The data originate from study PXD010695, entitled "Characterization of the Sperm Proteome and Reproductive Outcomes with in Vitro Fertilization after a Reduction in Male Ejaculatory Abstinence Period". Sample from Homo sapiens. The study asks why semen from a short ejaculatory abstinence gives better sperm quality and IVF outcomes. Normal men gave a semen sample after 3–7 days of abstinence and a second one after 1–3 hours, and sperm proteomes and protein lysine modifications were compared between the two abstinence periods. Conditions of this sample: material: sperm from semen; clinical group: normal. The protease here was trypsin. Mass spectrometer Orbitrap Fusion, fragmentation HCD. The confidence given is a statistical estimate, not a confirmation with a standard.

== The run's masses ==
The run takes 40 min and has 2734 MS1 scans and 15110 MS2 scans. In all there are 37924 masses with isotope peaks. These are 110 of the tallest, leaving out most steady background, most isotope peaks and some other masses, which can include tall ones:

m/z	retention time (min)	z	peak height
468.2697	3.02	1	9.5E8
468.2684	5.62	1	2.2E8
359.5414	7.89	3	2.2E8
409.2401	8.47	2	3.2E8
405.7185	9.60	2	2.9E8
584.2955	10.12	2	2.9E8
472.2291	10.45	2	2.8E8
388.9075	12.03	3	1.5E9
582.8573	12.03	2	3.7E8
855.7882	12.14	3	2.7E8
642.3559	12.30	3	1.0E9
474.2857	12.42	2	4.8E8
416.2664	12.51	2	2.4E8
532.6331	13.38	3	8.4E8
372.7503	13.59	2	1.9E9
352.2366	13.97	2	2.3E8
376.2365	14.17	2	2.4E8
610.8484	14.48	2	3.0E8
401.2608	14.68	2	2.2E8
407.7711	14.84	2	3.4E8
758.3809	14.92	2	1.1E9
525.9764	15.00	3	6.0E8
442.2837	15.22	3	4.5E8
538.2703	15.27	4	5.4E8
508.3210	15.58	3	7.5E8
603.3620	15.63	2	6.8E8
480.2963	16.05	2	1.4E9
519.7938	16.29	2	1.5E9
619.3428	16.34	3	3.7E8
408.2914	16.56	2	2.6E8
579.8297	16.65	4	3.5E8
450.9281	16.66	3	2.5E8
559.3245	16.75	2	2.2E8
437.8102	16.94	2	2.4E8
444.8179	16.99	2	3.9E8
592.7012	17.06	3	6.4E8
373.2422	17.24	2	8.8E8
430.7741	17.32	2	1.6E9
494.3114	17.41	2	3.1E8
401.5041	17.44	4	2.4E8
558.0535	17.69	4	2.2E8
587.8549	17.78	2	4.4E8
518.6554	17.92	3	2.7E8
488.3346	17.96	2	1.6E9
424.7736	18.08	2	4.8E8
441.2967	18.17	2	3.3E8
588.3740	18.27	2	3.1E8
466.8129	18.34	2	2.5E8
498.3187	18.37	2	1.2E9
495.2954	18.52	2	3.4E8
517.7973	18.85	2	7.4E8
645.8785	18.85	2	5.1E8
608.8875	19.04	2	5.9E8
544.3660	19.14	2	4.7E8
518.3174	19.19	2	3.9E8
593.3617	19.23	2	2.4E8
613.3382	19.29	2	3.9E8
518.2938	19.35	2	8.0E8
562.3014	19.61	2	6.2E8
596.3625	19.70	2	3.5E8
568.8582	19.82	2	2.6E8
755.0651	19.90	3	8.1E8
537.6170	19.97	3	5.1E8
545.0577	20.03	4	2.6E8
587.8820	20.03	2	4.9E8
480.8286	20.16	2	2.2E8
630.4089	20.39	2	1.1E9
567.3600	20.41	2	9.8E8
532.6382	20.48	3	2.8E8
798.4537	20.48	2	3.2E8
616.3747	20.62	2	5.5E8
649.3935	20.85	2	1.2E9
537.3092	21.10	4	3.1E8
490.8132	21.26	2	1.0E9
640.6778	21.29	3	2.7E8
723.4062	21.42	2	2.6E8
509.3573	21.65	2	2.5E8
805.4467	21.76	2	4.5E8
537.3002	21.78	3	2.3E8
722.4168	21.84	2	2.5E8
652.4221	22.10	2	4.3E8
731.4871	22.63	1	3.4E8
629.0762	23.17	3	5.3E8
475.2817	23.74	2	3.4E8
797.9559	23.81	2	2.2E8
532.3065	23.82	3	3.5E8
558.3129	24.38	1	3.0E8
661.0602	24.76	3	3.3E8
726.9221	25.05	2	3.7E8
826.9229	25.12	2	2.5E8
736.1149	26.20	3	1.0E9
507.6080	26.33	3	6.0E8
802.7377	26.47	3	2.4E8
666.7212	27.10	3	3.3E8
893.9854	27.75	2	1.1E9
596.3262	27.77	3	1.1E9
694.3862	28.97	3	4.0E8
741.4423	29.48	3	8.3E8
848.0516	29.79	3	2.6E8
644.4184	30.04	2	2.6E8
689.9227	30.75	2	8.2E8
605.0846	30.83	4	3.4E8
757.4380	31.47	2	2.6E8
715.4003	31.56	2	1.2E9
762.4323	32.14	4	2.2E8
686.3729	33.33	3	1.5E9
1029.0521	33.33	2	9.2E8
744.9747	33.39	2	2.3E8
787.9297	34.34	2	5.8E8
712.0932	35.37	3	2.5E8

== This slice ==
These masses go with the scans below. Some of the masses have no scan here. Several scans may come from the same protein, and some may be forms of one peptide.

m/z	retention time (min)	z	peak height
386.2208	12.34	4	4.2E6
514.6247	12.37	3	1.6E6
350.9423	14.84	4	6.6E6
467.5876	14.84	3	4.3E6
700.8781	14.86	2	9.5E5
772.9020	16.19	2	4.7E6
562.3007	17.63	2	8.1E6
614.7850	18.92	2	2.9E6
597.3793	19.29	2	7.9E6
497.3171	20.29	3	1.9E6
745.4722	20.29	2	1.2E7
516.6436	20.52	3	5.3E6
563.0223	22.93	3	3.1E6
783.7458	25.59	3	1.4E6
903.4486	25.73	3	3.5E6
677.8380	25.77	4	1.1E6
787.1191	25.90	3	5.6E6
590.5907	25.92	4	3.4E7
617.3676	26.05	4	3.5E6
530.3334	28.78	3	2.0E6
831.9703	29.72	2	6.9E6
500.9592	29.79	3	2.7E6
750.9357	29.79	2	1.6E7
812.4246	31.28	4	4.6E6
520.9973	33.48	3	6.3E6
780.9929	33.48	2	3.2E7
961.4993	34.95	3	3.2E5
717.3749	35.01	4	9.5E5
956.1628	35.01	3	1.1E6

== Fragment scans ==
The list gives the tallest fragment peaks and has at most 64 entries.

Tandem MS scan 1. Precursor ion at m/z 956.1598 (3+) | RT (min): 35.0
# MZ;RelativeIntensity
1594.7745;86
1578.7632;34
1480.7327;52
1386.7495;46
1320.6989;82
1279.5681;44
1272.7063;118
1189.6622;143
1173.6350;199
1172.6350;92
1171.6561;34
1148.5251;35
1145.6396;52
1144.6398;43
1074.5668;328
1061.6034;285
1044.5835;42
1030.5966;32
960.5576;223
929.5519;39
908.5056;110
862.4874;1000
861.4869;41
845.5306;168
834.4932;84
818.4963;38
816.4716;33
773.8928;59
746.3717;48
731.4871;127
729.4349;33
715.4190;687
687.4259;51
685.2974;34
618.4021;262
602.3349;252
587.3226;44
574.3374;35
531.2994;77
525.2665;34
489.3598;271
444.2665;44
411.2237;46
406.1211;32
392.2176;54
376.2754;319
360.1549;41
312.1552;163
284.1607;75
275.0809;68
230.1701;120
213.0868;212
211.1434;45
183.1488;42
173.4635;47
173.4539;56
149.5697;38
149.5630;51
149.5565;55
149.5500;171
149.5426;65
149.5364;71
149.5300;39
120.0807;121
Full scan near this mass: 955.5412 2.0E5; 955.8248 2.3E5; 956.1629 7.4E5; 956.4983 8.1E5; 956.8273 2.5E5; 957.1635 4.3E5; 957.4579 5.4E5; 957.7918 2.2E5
Best hit: [TMT6plex]-DVSALFPDVVNC[Carbamidomethyl]MQTDNLELK[TMT6plex] (prob. 99%)
From: AP-1 complex subunit beta-1 (AP1B1, Q10567)
Peak annotations:
F immonium	120.08
PD internal	213.09
intact tag	230.17
NC[Carbamidomethyl] internal	275.08
PDV internal	312.16
FPD internal	360.15
y1	376.28
NC[Carbamidomethyl]M internal	406.12
PDVV internal	411.22
b2	444.27
y2	489.36
PDVVN internal	525.27
b3	531.30
a4	574.34
b4	602.33
y3	618.40
PDVVNC[Carbamidomethyl] internal	685.30
a5	687.43
b5	715.42
y4	731.49
a6	834.49
y5	845.53
b6	862.49
y6	960.56
y7-17	1044.58
y7	1061.60
b8	1074.57
a9	1145.64
y8-18	1171.66
y8-17	1172.64
b9	1173.64
y8	1189.66
b10	1272.71
y9	1320.70
b11	1386.75
y10	1480.73
y11	1594.77

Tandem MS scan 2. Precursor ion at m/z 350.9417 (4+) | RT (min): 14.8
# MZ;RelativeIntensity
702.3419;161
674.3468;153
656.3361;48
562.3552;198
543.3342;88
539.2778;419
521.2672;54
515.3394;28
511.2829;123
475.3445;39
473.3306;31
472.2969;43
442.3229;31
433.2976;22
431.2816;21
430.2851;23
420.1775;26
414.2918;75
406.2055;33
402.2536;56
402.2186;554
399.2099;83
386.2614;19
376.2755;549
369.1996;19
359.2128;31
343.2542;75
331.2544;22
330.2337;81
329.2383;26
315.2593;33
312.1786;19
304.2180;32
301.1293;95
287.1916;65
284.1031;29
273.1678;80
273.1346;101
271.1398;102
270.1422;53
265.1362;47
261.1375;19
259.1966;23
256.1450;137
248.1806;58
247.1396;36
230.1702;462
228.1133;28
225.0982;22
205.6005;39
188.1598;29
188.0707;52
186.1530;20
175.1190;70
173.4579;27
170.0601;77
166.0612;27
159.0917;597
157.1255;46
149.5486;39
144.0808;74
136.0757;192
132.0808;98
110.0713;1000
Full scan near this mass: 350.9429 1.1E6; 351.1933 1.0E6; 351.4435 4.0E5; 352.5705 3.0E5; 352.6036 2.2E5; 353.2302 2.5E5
Best hit: [TMT6plex]-GDHYHWK[TMT6plex] (prob. 99%)
From: EF-hand domain-containing protein 1 (EFHC1, Q5JVL4)
Peak annotations:
H immonium	110.07
Y immonium	136.08
W immonium	159.09
intact tag	230.17
a1	259.20
b3-18^2	261.14
b3^2	270.14
HY-28 internal	273.13
y2-17^2	273.17
b1	287.19
HY internal	301.13
y1	376.28
b2	402.22
a3	511.28
b3-18	521.27
b3	539.28
y2	562.36
a4	674.35
b4	702.34

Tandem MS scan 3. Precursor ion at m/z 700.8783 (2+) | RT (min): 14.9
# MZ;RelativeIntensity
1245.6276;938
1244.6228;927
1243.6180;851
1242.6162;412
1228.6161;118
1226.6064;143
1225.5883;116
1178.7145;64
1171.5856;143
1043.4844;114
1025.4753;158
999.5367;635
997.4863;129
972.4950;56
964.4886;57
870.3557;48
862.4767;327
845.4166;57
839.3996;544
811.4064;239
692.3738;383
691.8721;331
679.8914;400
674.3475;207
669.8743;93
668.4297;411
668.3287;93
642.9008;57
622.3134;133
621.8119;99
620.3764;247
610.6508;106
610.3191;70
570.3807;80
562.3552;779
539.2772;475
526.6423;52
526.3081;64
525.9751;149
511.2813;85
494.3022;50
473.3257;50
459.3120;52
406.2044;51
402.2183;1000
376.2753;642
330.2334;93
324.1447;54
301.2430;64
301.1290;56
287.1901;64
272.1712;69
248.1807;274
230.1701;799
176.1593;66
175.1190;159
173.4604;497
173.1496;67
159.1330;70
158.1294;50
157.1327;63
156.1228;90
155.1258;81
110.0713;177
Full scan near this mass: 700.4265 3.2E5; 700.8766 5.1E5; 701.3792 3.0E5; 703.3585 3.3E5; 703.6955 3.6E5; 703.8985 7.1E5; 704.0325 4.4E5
The same neutral mass as scan 2, at another charge and at about the same time. The peaks in common include scan 2's b1, b2, b3, y1 and y2.
Best hit: [TMT6plex]-GDHYHWK[TMT6plex] (prob. 95%)
From: EF-hand domain-containing protein 1 (EFHC1, Q5JVL4)
Peak annotations:
H immonium	110.07
intact tag	230.17
b1	287.19
y1	376.28
b2	402.22
a3	511.28
b3	539.28
y2	562.36
prec-18^2	691.87
prec-18^2 M+1	692.37
a5	811.41
b5	839.40
y4	862.48
a6	997.49
y5	999.54
b6	1025.48

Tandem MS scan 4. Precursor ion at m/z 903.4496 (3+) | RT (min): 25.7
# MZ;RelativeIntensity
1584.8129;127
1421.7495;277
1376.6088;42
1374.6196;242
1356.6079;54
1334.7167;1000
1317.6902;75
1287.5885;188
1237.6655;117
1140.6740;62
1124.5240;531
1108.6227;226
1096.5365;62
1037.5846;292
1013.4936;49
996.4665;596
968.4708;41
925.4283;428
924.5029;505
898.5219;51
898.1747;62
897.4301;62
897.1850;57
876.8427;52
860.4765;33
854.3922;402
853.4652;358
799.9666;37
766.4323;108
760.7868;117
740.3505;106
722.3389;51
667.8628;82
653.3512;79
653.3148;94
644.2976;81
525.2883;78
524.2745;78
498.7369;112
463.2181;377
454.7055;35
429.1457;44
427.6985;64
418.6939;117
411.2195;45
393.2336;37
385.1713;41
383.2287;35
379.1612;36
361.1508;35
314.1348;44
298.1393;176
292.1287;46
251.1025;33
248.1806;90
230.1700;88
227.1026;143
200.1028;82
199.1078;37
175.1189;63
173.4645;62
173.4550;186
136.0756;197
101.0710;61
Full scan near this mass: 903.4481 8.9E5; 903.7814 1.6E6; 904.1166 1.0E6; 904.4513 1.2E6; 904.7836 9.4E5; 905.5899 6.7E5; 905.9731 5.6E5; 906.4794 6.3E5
Best hit: [TMT6plex]-YMESNAAQYSPEALASIQNHVR (prob. 99%)
From: EF-hand domain-containing protein 1 (EFHC1, Q5JVL4)
Peak annotations:
Q immonium	101.07
Y immonium	136.08
y1	175.12
PE-28 internal	199.11
AQ internal	200.10
PE internal	227.10
intact tag	230.17
YS internal	251.10
QY internal	292.13
PEA internal	298.14
SPE internal	314.13
QYS-18 internal	361.15
QYS internal	379.16
SPEA internal	385.17
b1	393.23
b2	524.27
y4	525.29
b3	653.31
y5	653.35
y12^2	667.86
b4-18	722.34
b4	740.35
y6	766.43
y7	853.47
b5	854.39
a6	897.43
y8	924.50
b6	925.43
a7	968.47
b7	996.47
y9	1037.58
a8	1096.54
y10	1108.62
b8	1124.52
y11	1237.67
b9	1287.59
y12-17	1317.69
y12	1334.72
b10-18	1356.61
b10	1374.62
y13	1421.75
y14	1584.81

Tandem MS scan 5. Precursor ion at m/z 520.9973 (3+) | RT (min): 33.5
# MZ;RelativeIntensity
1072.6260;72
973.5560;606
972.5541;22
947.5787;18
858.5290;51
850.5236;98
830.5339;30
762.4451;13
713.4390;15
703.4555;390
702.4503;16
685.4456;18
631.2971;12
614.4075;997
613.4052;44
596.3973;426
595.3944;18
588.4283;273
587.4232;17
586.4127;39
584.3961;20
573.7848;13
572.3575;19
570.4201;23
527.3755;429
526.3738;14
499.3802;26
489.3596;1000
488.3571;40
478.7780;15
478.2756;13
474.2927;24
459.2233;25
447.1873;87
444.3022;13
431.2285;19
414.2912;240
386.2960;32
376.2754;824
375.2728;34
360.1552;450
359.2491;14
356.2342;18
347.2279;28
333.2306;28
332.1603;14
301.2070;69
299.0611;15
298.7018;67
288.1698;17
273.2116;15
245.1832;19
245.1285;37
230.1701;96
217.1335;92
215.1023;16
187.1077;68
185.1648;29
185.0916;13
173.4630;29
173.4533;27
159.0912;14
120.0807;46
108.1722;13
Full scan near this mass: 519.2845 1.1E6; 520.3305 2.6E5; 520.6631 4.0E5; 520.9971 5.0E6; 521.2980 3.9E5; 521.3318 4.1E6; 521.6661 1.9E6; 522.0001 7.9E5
Best hit: [TMT6plex]-ALISPFDVIK[TMT6plex] (prob. 99%)
From: Mitochondrial thiamine pyrophosphate carrier (SLC25A19, Q9HC21)
Peak annotations:
F immonium	120.08
SP internal	185.09
DV-28 internal	187.11
DV internal	215.10
PF-28 internal	217.13
intact tag	230.17
PF internal	245.13
y2^2	245.18
a1	273.21
b1	301.21
SPF internal	332.16
y1-17	359.25
PFD internal	360.16
y1	376.28
a2	386.30
b2	414.29
SPFD internal	447.19
PFDV internal	459.22
y6^2	474.29
y2	489.36
a3	499.38
b3	527.38
y3-18	570.42
a4	586.41
y3	588.43
b4-18	596.40
b4	614.41
y4-18	685.45
y4	703.46
a6	830.53
y5	850.52
b6	858.53
y6	947.58
b7	973.56
b8	1072.63

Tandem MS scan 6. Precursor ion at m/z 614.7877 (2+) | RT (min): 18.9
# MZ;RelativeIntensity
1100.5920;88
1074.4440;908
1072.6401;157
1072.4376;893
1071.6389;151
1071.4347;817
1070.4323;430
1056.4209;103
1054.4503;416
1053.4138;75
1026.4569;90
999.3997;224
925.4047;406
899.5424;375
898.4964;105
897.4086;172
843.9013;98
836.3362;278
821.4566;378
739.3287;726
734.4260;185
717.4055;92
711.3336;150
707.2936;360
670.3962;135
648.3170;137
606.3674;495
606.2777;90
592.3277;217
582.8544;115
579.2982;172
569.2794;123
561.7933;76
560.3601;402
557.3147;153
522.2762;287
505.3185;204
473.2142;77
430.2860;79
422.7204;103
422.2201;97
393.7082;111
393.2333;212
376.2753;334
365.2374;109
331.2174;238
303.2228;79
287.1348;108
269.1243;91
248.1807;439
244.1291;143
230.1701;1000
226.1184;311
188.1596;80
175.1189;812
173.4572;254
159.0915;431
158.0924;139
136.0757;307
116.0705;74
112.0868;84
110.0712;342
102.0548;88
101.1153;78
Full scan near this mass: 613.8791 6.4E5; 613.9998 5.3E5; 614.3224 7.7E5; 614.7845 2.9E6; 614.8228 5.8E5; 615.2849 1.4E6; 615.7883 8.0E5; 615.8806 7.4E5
Best hit: [TMT6plex]-YEGC[Carbamidomethyl]WER (prob. 99%)
From: MORN repeat-containing protein 3 (MORN3, Q6PF18)
Peak annotations:
E immonium	102.05
R-17 immonium	112.09
Y immonium	136.08
y1-17	158.09
W immonium	159.09
y1	175.12
intact tag	230.17
y2-17	287.13
a1	365.24
b1	393.23
y3-17	473.21
b2	522.28
b3	579.30
prec-17^2	606.28
y5	707.29
a4	711.33
b4	739.33
y6	836.34
a5	897.41
b5	925.40
a6	1026.46
b6	1054.45

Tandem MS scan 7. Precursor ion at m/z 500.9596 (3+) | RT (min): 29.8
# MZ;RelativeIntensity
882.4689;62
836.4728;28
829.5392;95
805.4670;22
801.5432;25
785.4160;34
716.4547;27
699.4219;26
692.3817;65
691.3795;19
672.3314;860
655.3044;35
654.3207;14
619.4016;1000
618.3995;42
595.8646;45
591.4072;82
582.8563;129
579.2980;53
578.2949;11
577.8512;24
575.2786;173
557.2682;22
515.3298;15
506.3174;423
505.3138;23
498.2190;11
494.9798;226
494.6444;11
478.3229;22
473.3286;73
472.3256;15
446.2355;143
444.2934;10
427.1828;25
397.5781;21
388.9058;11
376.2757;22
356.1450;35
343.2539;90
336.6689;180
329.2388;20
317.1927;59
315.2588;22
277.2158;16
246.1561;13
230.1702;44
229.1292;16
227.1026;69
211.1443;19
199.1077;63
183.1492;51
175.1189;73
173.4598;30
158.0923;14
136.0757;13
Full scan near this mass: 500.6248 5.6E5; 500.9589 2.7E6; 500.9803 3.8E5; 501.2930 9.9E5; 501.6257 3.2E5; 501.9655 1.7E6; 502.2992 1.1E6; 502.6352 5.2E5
Best hit: [TMT6plex]-IYIPLPEEAAR (prob. 99%)
From: Vacuolar protein sorting-associated protein 4A (VPS4A, Q9UN37)
Peak annotations:
Y immonium	136.08
y1-17	158.09
y1	175.12
IP-28 internal	183.15
PE-28 internal	199.11
IP internal	211.14
PE internal	227.10
y2-17	229.13
intact tag	230.17
y2	246.16
a1	315.26
y3	317.19
y6^2	336.67
b1	343.25
PEE internal	356.15
PEEA internal	427.18
y4	446.24
a2	478.32
PEEAA internal	498.22
b2	506.32
y5-18	557.27
y5	575.28
a3	591.41
b3	619.40
y6-18	654.32
y6-17	655.30
y6	672.33
b4	716.45
y7	785.42
a5	801.54
b5	829.54
y8	882.47

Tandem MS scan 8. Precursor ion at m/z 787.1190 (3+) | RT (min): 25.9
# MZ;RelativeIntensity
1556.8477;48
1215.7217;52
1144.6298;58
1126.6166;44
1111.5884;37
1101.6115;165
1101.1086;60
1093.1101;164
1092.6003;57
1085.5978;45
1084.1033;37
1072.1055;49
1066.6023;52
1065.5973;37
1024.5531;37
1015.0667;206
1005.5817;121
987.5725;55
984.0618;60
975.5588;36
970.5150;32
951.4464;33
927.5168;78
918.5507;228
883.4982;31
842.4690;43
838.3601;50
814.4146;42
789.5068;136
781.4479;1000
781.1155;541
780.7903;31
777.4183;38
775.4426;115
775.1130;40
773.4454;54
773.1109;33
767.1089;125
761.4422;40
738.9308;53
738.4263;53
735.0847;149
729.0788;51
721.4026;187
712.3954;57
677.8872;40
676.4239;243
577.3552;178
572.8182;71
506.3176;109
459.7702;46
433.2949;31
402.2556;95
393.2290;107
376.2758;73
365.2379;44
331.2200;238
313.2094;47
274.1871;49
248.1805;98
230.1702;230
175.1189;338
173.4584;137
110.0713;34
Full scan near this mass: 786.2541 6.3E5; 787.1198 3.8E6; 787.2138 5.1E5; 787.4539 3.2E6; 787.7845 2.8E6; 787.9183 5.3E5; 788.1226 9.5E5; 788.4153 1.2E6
Best hit: [TMT6plex]-YLAVLESPIPEDK[TMT6plex]DRR (prob. 99%)
From: EF-hand domain-containing protein 1 (EFHC1, Q5JVL4)
Peak annotations:
y1	175.12
intact tag	230.17
y2-18	313.21
y2	331.22
a1	365.24
y4^2	402.26
y5^2	459.77
b2	506.32
y7^2	572.82
b3	577.36
b4	676.42
y9^2	677.89
y10-18^2	712.40
y10^2	721.40
prec-18^3	781.12
prec-17^3	781.45
b5	789.51
PEDK[TMT6plex]D internal	814.41
y12^2	842.47
b6	918.55
y14^2	927.52
PEDK[TMT6plex]DR internal	970.52
y15^2	984.06
b7-18	987.57
b7	1005.58
b14^2	1015.07
b15-18^2	1084.10
b15^2	1093.11
y7-18	1126.62
y7	1144.63
b9	1215.72
b12	1556.85

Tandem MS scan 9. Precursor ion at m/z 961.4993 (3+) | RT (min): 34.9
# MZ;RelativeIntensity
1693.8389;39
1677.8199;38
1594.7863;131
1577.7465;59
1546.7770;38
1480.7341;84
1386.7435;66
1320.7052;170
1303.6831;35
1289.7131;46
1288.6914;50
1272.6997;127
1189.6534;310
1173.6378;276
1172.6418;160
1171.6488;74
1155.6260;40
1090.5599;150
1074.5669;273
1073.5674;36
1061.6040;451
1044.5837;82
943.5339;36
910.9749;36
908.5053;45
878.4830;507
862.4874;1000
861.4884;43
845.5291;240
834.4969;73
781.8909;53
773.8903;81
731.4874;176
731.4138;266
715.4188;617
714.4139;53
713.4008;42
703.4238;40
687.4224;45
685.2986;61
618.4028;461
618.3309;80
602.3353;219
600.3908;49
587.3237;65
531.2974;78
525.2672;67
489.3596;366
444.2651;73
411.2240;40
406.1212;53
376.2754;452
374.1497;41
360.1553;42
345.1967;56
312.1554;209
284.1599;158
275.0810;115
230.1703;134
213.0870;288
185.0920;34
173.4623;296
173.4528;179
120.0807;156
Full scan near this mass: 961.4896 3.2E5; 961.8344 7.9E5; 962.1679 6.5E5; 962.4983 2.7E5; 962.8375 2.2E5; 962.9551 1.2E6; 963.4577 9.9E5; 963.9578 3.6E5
Best hit: [TMT6plex]-DVSALFPDVVNC[Carbamidomethyl]M[Oxidation]QTDNLELK[TMT6plex] (prob. 40%); alternatively [TMT6plex]-DVSSLFPDVVNC[Carbamidomethyl]MQTDNLELK[TMT6plex] (prob. 30%)
From: AP-1 complex subunit beta-1 (AP1B1, Q10567), if the peptide is right
Peak annotations for the first candidate:
F immonium	120.08
PD-28 internal	185.09
PD internal	213.09
intact tag	230.17
NC[Carbamidomethyl] internal	275.08
PDV internal	312.16
b1	345.20
FPD internal	360.16
VNC[Carbamidomethyl] internal	374.15
y1	376.28
PDVV internal	411.22
b2	444.27
y2	489.36
PDVVN internal	525.27
b3	531.30
y3-18	600.39
b4	602.34
y3	618.40
PDVVNC[Carbamidomethyl] internal	685.30
a5	687.42
b5	715.42
y4	731.49
a6	834.50
y5	845.53
b6	862.49
y6-17	943.53
y7-17	1044.58
y7	1061.60
b8	1074.57
b9-18	1155.63
y8-18	1171.65
y8-17	1172.64
b9	1173.64
y8	1189.65
b10	1272.70
b11	1386.74
b12	1546.78

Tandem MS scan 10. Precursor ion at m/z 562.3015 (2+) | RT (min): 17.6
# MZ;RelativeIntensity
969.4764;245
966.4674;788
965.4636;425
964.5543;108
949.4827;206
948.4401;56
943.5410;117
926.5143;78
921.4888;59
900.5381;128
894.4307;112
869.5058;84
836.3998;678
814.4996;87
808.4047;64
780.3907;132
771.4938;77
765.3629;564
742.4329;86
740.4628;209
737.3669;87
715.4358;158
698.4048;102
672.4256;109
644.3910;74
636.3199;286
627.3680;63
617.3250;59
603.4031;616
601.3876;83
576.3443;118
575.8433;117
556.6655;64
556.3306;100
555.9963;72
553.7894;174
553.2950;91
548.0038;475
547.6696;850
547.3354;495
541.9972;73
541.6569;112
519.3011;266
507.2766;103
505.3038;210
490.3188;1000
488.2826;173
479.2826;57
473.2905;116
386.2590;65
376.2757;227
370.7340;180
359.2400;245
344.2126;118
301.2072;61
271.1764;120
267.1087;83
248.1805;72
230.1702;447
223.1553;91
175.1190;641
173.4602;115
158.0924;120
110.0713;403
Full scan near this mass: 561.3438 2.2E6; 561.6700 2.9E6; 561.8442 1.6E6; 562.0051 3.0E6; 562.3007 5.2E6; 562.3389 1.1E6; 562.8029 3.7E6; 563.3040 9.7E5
Best hit: [TMT6plex]-NYEEALR (prob. 99%)
From: Vacuolar protein sorting-associated protein 4A (VPS4A, Q9UN37)
Peak annotations:
y1-17	158.09
y1	175.12
intact tag	230.17
y2-17	271.18
b1	344.21
y3	359.24
a2	479.28
y4	488.28
b2	507.28
prec-18^2	553.30
prec-17^2	553.79
y5	617.33
b3	636.32
a4	737.37
b4	765.36
y6	780.39
a5	808.40
b5	836.40
a6	921.49
b6	949.48

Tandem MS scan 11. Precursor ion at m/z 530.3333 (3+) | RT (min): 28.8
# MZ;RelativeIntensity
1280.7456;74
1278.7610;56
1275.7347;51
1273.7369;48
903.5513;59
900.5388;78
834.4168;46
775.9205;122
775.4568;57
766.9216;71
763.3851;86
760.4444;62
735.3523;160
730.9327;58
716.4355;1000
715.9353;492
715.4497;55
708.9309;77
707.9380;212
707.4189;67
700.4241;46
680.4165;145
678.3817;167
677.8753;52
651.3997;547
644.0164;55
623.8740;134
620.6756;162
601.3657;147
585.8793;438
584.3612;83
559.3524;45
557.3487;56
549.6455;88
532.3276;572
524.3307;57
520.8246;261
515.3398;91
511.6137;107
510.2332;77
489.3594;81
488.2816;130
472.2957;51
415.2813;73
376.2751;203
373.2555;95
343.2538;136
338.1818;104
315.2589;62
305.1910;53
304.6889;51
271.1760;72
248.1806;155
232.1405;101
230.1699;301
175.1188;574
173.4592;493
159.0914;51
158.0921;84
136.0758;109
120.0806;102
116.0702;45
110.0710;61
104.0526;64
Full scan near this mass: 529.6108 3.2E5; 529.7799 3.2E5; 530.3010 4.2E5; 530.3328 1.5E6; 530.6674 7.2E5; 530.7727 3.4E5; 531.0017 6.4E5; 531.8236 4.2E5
Best hit: [TMT6plex]-LEK[TMT6plex]LDIMIR (prob. 99%)
From: AP-1 complex subunit beta-1 (AP1B1, Q10567) (or a close relative)
Peak annotations:
M immonium	104.05
y1-17	158.09
y1	175.12
intact tag	230.17
y2-17	271.18
a1	315.26
b1	343.25
b3^2	415.28
b2	472.30
b5-17^2	520.82
prec-18^3	524.33
y4	532.33
y7^2	559.35
b6^2	585.88
y8^2	623.87
b7^2	651.40
b8^2	707.94
y6	760.44

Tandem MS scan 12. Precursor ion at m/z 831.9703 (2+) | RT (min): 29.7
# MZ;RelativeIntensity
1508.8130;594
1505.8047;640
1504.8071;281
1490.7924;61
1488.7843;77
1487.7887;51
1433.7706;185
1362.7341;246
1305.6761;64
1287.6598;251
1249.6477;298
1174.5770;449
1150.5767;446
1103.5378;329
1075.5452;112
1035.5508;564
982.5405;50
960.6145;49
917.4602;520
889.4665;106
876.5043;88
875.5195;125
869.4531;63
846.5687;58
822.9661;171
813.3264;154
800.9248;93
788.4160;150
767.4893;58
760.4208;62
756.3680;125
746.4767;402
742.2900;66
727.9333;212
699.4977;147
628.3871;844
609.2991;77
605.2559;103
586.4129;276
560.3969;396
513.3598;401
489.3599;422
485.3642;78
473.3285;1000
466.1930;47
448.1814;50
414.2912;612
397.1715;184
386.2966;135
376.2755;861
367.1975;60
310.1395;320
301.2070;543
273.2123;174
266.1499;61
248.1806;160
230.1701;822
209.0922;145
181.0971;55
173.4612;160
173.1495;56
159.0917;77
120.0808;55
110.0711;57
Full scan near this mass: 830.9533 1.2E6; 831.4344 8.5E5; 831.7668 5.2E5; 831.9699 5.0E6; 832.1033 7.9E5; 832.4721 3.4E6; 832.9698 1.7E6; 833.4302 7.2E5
Best hit: [TMT6plex]-ALVDC[Carbamidomethyl]EWALK[TMT6plex] (prob. 99%)
From: Tetratricopeptide repeat protein 12 (TTC12, Q9H892)
Peak annotations:
W immonium	159.09
intact tag	230.17
a1	273.21
b1	301.21
y1	376.28
a2	386.30
b2	414.29
a3	485.36
y2	489.36
b3	513.36
y3	560.40
b4	628.39
y4	746.48
a5	760.42
b5	788.42
prec-18^2	822.97
y5	875.52
a6	889.47
b6	917.46
y6	1035.55
a7	1075.55
b7	1103.54
y7	1150.58
b8	1174.58
y8	1249.65
b9	1287.66
y9	1362.73

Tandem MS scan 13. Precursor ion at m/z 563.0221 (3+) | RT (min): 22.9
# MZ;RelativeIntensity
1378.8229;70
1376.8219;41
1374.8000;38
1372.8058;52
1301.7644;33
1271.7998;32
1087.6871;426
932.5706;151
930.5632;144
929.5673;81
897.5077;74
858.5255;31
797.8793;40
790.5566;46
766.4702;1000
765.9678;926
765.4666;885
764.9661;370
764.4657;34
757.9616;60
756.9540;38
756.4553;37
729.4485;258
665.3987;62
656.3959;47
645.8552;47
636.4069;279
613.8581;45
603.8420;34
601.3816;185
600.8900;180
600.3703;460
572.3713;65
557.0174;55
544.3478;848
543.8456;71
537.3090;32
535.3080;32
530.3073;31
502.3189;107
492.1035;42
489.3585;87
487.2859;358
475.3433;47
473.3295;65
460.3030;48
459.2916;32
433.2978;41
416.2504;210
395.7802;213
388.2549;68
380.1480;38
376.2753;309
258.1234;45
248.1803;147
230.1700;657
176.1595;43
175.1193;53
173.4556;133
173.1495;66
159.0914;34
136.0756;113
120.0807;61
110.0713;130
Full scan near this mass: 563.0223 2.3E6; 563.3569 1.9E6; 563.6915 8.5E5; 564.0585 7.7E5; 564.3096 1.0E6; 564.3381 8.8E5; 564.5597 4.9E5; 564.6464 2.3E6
Best hit: [TMT6plex]-WAIPAEGK[TMT6plex]K[TMT6plex] (prob. 98%)
From: Mitochondrial thiamine pyrophosphate carrier (SLC25A19, Q9HC21)
Peak annotations:
W immonium	159.09
intact tag	230.17
y1	376.28
a1	388.25
y3^2	395.78
b1	416.25
a2	459.29
y4^2	460.30
b2	487.29
y6^2	544.35
prec-18^3	557.02
a3	572.37
b3	600.37
y7^2	600.89
y8^2	636.41
b8^2	656.40
y3	790.56
b6	897.51
y6	1087.69
y8	1271.80

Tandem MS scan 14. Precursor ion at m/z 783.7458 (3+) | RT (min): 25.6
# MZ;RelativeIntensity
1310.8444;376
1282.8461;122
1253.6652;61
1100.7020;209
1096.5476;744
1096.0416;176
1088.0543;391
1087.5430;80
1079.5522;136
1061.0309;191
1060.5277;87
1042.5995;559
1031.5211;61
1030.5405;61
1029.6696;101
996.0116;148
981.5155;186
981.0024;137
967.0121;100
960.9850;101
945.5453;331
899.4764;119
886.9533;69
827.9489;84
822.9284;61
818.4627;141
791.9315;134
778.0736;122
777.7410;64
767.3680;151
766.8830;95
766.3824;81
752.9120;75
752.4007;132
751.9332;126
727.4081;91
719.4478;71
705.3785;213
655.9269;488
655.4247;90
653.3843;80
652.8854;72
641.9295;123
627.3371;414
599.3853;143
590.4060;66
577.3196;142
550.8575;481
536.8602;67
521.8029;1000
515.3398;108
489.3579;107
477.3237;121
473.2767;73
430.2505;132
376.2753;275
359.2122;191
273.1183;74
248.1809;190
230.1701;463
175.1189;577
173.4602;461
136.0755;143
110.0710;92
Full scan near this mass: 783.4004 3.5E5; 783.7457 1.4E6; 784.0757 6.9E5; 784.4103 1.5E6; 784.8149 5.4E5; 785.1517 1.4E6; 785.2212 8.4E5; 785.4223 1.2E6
Best hit: [TMT6plex]-EAFQIYDK[TMT6plex]EASGYVDR (prob. 99%)
From: EF-hand domain-containing protein 1 (EFHC1, Q5JVL4)
Peak annotations:
Y immonium	136.08
y1	175.12
intact tag	230.17
y2-17	273.12
b1	359.21
b2	430.25
b3	577.32
y9^2	627.34
b4	705.38
b8^2	727.41
y11^2	766.38
y11^2 M+1	766.88
y7	767.37
prec-18^3	777.74
prec-17^3	778.07
b9^2	791.93
b5	818.46
y12^2	822.93
y13^2	886.95
b12^2	899.48
b13^2	981.00
b6	981.52
y15^2	996.01
b14^2	1030.54
b15-17^2	1079.55
b15^2	1088.05
b7	1096.55
y9	1253.67

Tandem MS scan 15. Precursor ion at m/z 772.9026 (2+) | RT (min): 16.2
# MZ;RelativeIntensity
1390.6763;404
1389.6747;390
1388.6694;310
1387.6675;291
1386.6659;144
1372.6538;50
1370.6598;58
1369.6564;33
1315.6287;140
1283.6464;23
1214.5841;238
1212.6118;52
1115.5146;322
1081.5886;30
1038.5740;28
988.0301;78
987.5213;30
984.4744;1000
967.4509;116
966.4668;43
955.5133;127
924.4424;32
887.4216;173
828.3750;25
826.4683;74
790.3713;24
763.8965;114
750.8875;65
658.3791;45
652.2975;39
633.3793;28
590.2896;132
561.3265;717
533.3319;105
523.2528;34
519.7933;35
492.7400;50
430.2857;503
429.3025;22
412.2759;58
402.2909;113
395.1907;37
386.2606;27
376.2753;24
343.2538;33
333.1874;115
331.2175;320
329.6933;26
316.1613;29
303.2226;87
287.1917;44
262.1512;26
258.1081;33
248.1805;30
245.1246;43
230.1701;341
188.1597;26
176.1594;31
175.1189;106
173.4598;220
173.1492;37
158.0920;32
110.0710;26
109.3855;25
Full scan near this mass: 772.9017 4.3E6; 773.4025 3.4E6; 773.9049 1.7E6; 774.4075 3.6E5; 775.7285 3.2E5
Best hit: [TMT6plex]-TVMPPAEQEASR (prob. 99%)
From: Sperm-associated antigen 17 (SPAG17, Q6Q759)
Peak annotations:
y1-17	158.09
y1	175.12
intact tag	230.17
y2-17	245.12
EQ internal	258.11
y2	262.15
a1	303.22
y3-17	316.16
b1	331.22
y3	333.19
PPAE internal	395.19
a2	402.29
b2-18	412.28
b2	430.29
y9^2	492.74
PPAEQ internal	523.25
a3	533.33
b3	561.33
y5	590.29
PPAEQE internal	652.30
b4	658.38
prec-18^2	763.90
y7	790.37
b6	826.47
y8	887.42
b7	955.51
y9-18	966.47
y9-17	967.45
y9	984.47
y10	1115.51
b9	1212.61
y11	1214.58
b10	1283.65

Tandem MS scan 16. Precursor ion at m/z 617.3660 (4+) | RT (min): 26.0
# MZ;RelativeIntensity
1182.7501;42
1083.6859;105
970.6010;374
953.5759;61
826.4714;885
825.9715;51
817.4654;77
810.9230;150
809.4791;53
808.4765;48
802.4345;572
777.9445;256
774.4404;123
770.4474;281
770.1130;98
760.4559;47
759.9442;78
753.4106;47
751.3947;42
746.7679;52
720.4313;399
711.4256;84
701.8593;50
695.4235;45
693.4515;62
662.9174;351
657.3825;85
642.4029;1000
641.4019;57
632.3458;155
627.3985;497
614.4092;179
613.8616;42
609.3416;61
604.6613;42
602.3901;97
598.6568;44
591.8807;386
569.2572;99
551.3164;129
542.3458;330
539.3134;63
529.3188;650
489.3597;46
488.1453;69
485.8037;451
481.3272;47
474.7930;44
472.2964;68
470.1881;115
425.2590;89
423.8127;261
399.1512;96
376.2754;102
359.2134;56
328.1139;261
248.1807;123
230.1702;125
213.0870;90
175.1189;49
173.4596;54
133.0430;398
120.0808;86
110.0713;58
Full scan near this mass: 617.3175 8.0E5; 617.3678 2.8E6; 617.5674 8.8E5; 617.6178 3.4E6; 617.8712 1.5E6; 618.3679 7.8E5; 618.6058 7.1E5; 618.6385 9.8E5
Best hit: [TMT6plex]-K[TMT6plex]MMVEADLEDIK[TMT6plex]K[TMT6plex] (prob. 90%)
From: Sperm-associated antigen 17 (SPAG17, Q6Q759)
Peak annotations:
intact tag	230.17
y1	376.28
y3^2	423.81
b3^2	425.26
b4^2	474.79
y4^2	481.33
b5^2	539.31
y6^2	602.39
b7^2	632.35
y8^2	695.42
b9^2	753.41
y9^2	759.94
y10^2	809.48
b10^2	810.92

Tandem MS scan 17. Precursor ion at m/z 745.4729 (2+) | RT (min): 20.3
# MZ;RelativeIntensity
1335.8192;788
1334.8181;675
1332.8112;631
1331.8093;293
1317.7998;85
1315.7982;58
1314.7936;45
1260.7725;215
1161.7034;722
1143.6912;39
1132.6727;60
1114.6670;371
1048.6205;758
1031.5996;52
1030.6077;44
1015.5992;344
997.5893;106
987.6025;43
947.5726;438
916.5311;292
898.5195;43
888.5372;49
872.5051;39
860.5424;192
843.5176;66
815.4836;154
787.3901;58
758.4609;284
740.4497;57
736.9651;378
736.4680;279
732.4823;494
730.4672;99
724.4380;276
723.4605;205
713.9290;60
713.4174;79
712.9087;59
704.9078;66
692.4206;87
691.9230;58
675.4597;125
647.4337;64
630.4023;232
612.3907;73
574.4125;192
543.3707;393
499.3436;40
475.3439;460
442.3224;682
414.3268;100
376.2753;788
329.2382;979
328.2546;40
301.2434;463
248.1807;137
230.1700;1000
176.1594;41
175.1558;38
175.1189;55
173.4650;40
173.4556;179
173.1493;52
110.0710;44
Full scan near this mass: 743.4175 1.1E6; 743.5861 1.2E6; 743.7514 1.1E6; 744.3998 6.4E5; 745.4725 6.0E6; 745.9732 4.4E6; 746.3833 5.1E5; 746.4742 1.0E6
Best hit: [TMT6plex]-VITSQGTVVK[TMT6plex] (prob. 99%)
From: Sperm-associated antigen 17 (SPAG17, Q6Q759)
Peak annotations:
intact tag	230.17
a1	301.24
b1	329.24
y1	376.28
a2	414.33
b2	442.32
y2	475.34
b3	543.37
y3	574.41
b4-18	612.39
b4	630.40
y4	675.46
a5	730.47
y5	732.48
prec-18^2	736.47
prec-17^2	736.97
b5-18	740.45
b5	758.46
b6	815.48
y6-17	843.52
y6	860.54
a7	888.54
b7-18	898.52
b7	916.53
y7	947.57
a8	987.60
b8-18	997.59
b8	1015.60
y8-18	1030.61
y8-17	1031.60
y8	1048.62
b9	1114.67
y9-18	1143.69
y9	1161.70

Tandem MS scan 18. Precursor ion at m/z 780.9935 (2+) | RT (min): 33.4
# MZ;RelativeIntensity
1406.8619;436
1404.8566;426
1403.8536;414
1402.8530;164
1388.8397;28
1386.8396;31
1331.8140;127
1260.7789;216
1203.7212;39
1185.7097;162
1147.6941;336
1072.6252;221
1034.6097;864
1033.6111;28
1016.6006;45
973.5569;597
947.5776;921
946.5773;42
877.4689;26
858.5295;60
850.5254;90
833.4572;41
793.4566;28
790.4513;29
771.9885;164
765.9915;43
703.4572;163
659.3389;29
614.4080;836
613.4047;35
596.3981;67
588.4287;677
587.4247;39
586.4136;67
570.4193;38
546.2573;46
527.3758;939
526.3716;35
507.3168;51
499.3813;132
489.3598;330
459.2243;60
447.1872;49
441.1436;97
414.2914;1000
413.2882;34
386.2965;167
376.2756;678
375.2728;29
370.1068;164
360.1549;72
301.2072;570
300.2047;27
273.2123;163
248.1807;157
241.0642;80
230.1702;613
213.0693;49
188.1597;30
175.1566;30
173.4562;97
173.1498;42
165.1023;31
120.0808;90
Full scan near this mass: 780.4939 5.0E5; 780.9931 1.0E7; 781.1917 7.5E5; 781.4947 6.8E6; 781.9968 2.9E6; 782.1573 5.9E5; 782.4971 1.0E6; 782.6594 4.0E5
Same neutral mass as scan 5, in a different charge state and at about the same time. The peaks in common include that scan's b7, b8, y1, y2, y3, y4, y5 and y6.
Best hit: [TMT6plex]-ALISPFDVIK[TMT6plex] (prob. 99%)
From: Mitochondrial thiamine pyrophosphate carrier (SLC25A19, Q9HC21)
Peak annotations:
F immonium	120.08
intact tag	230.17
a1	273.21
b1	301.21
PFD internal	360.15
y1	376.28
a2	386.30
b2	414.29
SPFD internal	447.19
PFDV internal	459.22
y2	489.36
a3	499.38
b3	527.38
y3-18	570.42
a4	586.41
y3	588.43
b4-18	596.40
b4	614.41
y4	703.46
prec-18^2	771.99
y5	850.53
b6	858.53
y6	947.58
b7	973.56
y7-18	1016.60
y7	1034.61
b8	1072.63
y8	1147.69
b9	1185.71
y9	1260.78

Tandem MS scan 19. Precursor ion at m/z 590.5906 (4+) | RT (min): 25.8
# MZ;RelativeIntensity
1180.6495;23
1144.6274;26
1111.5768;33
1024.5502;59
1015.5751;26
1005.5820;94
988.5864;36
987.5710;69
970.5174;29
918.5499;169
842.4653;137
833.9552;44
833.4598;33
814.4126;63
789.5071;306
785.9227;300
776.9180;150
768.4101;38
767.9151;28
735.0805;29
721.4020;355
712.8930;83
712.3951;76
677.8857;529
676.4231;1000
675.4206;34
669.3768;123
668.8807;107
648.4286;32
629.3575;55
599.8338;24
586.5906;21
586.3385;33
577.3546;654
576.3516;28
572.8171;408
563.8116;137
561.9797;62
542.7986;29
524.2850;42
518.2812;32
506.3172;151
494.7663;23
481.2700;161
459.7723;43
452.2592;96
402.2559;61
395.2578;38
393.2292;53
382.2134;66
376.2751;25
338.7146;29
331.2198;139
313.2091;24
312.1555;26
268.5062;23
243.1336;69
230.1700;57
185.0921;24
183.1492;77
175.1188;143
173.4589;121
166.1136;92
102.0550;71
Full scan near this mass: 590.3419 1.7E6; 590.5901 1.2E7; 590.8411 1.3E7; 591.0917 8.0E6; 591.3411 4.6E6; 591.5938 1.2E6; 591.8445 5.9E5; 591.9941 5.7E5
The same neutral mass as scan 8, in a different charge state and at about the same time. Shared peaks include that scan's y2, y4^2, y5^2, y7, y7^2, y9^2, y10^2 and y12^2.
Best hit: [TMT6plex]-YLAVLESPIPEDK[TMT6plex]DRR (prob. 99%)
From: EF-hand domain-containing protein 1 (EFHC1, Q5JVL4)
Peak annotations:
E immonium	102.06
y2^2	166.11
y1	175.12
SP internal	185.09
intact tag	230.17
LE internal	243.13
y4^3	268.51
y2-18	313.21
y2	331.22
y7^3	382.21
b1	393.23
y4^2	402.26
y9^3	452.26
y5^2	459.77
y10^3	481.27
b2	506.32
y6^2	524.29
y12^3	561.98
y7-18^2	563.81
y7^2	572.82
b3	577.35
prec-17^4	586.34
prec-17^4 M+1	586.59
y8^2	629.36
a4	648.43
y9-18^2	668.88
y9-17^2	669.38
b4	676.42
y9^2	677.89
y10-18^2	712.40
y10-17^2	712.89
y10^2	721.40
y11-18^2	776.92
y11^2	785.92
b5	789.51
PEDK[TMT6plex]D internal	814.41
y12-18^2	833.46
y12-17^2	833.96
y12^2	842.47
b6	918.55
PEDK[TMT6plex]DR internal	970.52
b7-18	987.57
b7	1005.58
y7	1144.63

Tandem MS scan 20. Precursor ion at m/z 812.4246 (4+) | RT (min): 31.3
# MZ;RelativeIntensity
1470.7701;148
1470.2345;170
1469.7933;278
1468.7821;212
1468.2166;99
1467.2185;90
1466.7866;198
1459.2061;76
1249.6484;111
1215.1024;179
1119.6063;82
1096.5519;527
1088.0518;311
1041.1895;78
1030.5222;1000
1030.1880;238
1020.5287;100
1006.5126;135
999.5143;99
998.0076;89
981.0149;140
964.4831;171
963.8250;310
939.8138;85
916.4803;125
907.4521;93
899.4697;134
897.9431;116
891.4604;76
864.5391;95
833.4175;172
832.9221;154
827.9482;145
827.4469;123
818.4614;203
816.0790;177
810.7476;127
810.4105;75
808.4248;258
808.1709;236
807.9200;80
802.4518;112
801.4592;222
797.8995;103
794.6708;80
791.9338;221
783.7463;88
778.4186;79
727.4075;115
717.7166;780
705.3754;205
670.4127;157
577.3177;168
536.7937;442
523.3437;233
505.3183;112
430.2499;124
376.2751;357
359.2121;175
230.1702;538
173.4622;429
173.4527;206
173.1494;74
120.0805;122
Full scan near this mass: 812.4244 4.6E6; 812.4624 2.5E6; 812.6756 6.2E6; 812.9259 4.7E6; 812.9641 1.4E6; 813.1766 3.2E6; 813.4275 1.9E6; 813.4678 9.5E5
Against scan 14, this peptide measures about 897.45 Da heavier. Recurring here: scan 14's b4, b5, b7, b8^2, b9^2, b12^2, b13^2 and b15^2. Shifted by that mass, divided by the ion's charge: scan 14's y11^2 to 1215.10 (y16^2 here).
Best hit: [TMT6plex]-EAFQIYDK[TMT6plex]EASGYVDRDMFFK[TMT6plex] (prob. 99%)
From: EF-hand domain-containing protein 1 (EFHC1, Q5JVL4)
Peak annotations:
F immonium	120.08
intact tag	230.17
b1	359.21
y1	376.28
b2	430.25
y2	523.34
y6^2	536.79
b3	577.32
y3	670.41
b4	705.38
y14^3	717.72
b8^2	727.41
b9^2	791.93
y4	801.46
prec-18^4	807.92
prec-17^4	808.17
prec-17^4 M+1	808.42
y16^3	810.41
y16^3 M+1	810.75
b17^3	816.08
b5	818.46
b10^2	827.45
b10^2 M+1	827.95
y12^2	832.92
y12^2 M+1	833.42
b12^2	899.47
y5	916.48
y19^3	939.81
b13^2	981.01
b15^2	1088.05
b7	1096.55
y16^2	1215.10
Probably co-isolated: [TMT6plex]-AGESWFLVEK[TMT6plex], charge 2, m/z 812.46; its peaks: y2 505.32, y5 864.54, b6 907.45, b7 1020.53, b8 1119.61

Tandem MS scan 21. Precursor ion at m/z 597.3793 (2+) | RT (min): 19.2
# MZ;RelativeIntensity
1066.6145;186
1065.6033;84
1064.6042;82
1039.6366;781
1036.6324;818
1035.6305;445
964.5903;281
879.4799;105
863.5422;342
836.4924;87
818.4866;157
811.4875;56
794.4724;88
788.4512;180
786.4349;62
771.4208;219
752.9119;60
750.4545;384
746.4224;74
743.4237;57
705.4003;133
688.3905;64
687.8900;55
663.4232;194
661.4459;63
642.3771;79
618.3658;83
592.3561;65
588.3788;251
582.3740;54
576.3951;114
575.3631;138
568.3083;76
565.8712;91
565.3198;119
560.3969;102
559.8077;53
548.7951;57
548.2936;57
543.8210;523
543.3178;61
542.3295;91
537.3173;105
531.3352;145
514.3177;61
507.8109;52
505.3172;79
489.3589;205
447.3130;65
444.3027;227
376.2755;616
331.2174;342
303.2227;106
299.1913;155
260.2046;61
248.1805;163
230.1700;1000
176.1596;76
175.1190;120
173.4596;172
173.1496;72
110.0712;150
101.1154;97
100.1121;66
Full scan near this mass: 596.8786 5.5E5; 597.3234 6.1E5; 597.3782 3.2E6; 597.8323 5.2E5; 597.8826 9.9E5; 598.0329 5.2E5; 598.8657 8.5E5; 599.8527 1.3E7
Best hit: [TMT6plex]-TLSSSLK[TMT6plex] (prob. 99%)
From: Tetratricopeptide repeat protein 12 (TTC12, Q9H892)
Peak annotations:
intact tag	230.17
a1	303.22
b1	331.22
y1	376.28
b2	444.30
y2	489.36
b3	531.34
y3	576.40
prec-18^2	588.38
b4	618.37
y4	663.42
b5	705.40
y5	750.45
b6	818.49
y6	863.54

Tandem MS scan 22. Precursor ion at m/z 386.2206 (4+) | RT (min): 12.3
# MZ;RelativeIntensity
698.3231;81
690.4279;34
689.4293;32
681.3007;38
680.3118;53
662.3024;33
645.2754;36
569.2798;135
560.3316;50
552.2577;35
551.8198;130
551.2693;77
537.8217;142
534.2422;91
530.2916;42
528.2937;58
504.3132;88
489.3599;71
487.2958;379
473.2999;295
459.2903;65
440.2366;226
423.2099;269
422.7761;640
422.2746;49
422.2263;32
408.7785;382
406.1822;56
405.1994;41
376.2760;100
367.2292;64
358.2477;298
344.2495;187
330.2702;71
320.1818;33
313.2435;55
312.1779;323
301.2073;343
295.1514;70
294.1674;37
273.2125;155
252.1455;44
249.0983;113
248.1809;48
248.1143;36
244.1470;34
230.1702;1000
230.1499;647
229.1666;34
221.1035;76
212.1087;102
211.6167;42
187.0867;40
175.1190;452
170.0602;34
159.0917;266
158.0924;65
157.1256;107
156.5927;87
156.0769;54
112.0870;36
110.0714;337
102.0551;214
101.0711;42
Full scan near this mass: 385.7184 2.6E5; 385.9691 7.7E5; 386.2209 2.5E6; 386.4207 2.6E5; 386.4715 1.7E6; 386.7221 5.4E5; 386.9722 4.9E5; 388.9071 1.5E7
Best hit: [TMT6plex]-AWK[TMT6plex]EEQHR (prob. 99%)
From: Sperm-associated antigen 17 (SPAG17, Q6Q759)
Peak annotations:
Q immonium	101.07
E immonium	102.06
H immonium	110.07
R-17 immonium	112.09
y2^2	156.59
y1-17	158.09
W immonium	159.09
y1	175.12
y3-17^2	212.11
intact tag	230.17
a1	273.21
y2-18	294.17
y2-17	295.15
b1	301.21
y2	312.18
y3-18	422.23
b3^2	422.78
y3-17	423.21
y3	440.24
a2	459.29
y6^2	528.29
y4-18	551.27
b5^2	551.82
y4-17	552.26
y4	569.28
y5-18	680.31
y5-17	681.30
y5	698.32

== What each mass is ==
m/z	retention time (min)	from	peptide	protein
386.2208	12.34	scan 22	[TMT6plex]-AWK[TMT6plex]EEQHR	SPAG17
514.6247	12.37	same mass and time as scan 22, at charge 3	[TMT6plex]-AWK[TMT6plex]EEQHR	SPAG17
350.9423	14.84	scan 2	[TMT6plex]-GDHYHWK[TMT6plex]	EFHC1
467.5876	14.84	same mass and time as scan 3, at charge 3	[TMT6plex]-GDHYHWK[TMT6plex]	EFHC1
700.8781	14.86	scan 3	[TMT6plex]-GDHYHWK[TMT6plex]	EFHC1
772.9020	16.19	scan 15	[TMT6plex]-TVMPPAEQEASR	SPAG17
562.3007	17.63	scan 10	[TMT6plex]-NYEEALR	VPS4A
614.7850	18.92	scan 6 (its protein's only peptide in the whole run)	[TMT6plex]-YEGC[Carbamidomethyl]WER	MORN3 (rests on one peptide)
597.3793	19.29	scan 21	[TMT6plex]-TLSSSLK[TMT6plex]	TTC12
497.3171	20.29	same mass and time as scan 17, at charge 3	[TMT6plex]-VITSQGTVVK[TMT6plex]	SPAG17
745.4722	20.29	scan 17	[TMT6plex]-VITSQGTVVK[TMT6plex]	SPAG17
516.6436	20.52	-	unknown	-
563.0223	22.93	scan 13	[TMT6plex]-WAIPAEGK[TMT6plex]K[TMT6plex]	SLC25A19
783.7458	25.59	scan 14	[TMT6plex]-EAFQIYDK[TMT6plex]EASGYVDR	EFHC1
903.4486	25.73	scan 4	[TMT6plex]-YMESNAAQYSPEALASIQNHVR	EFHC1
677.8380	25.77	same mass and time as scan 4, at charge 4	[TMT6plex]-YMESNAAQYSPEALASIQNHVR	EFHC1
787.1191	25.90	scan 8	[TMT6plex]-YLAVLESPIPEDK[TMT6plex]DRR	EFHC1
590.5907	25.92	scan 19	[TMT6plex]-YLAVLESPIPEDK[TMT6plex]DRR	EFHC1
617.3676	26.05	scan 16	[TMT6plex]-K[TMT6plex]MMVEADLEDIK[TMT6plex]K[TMT6plex]	SPAG17
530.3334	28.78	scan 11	[TMT6plex]-LEK[TMT6plex]LDIMIR	AP1B1 (or a close relative)
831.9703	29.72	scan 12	[TMT6plex]-ALVDC[Carbamidomethyl]EWALK[TMT6plex]	TTC12
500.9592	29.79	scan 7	[TMT6plex]-IYIPLPEEAAR	VPS4A
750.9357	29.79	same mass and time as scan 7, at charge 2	[TMT6plex]-IYIPLPEEAAR	VPS4A
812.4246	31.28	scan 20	[TMT6plex]-EAFQIYDK[TMT6plex]EASGYVDRDMFFK[TMT6plex]	EFHC1
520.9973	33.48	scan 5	[TMT6plex]-ALISPFDVIK[TMT6plex]	SLC25A19
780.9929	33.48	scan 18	[TMT6plex]-ALISPFDVIK[TMT6plex]	SLC25A19
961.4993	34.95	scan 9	[TMT6plex]-DVSALFPDVVNC[Carbamidomethyl]M[Oxidation]QTDNLELK[TMT6plex] (only a guess)	AP1B1, if the peptide is right
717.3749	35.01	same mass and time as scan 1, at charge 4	[TMT6plex]-DVSALFPDVVNC[Carbamidomethyl]MQTDNLELK[TMT6plex]	AP1B1
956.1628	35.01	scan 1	[TMT6plex]-DVSALFPDVVNC[Carbamidomethyl]MQTDNLELK[TMT6plex]	AP1B1

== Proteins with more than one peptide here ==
- Scans 1 and 11: 2 peptides of AP-1 complex subunit beta-1 (AP1B1, Q10567). These scans cover residues 46-66 and 336-344 of its 949 residues. 1 of the peptides could also come from a close relative. Scan 9 may belong here too.
- Scans 2, 3, 4, 8, 14, 19 and 20: 5 peptides of EF-hand domain-containing protein 1 (EFHC1, Q5JVL4). These scans cover residues 160-166, 422-437, 515-536 and 581-601 of its 640 residues.
- Scans 5, 13 and 18: 2 peptides of Mitochondrial thiamine pyrophosphate carrier (SLC25A19, Q9HC21). These scans cover residues 31-40 and 205-213 of its 320 residues.
- Scans 7 and 10: 2 peptides of Vacuolar protein sorting-associated protein 4A (VPS4A, Q9UN37). These scans cover residues 24-30 and 289-299 of its 437 residues.
- Scans 12 and 21: 2 peptides of Tetratricopeptide repeat protein 12 (TTC12, Q9H892). These scans cover residues 159-168 and 547-553 of its 705 residues.
- Scans 15, 16, 17 and 22: 4 peptides of Sperm-associated antigen 17 (SPAG17, Q6Q759). These scans cover residues 761-773, 939-946 and 1274-1295 of its 2223 residues.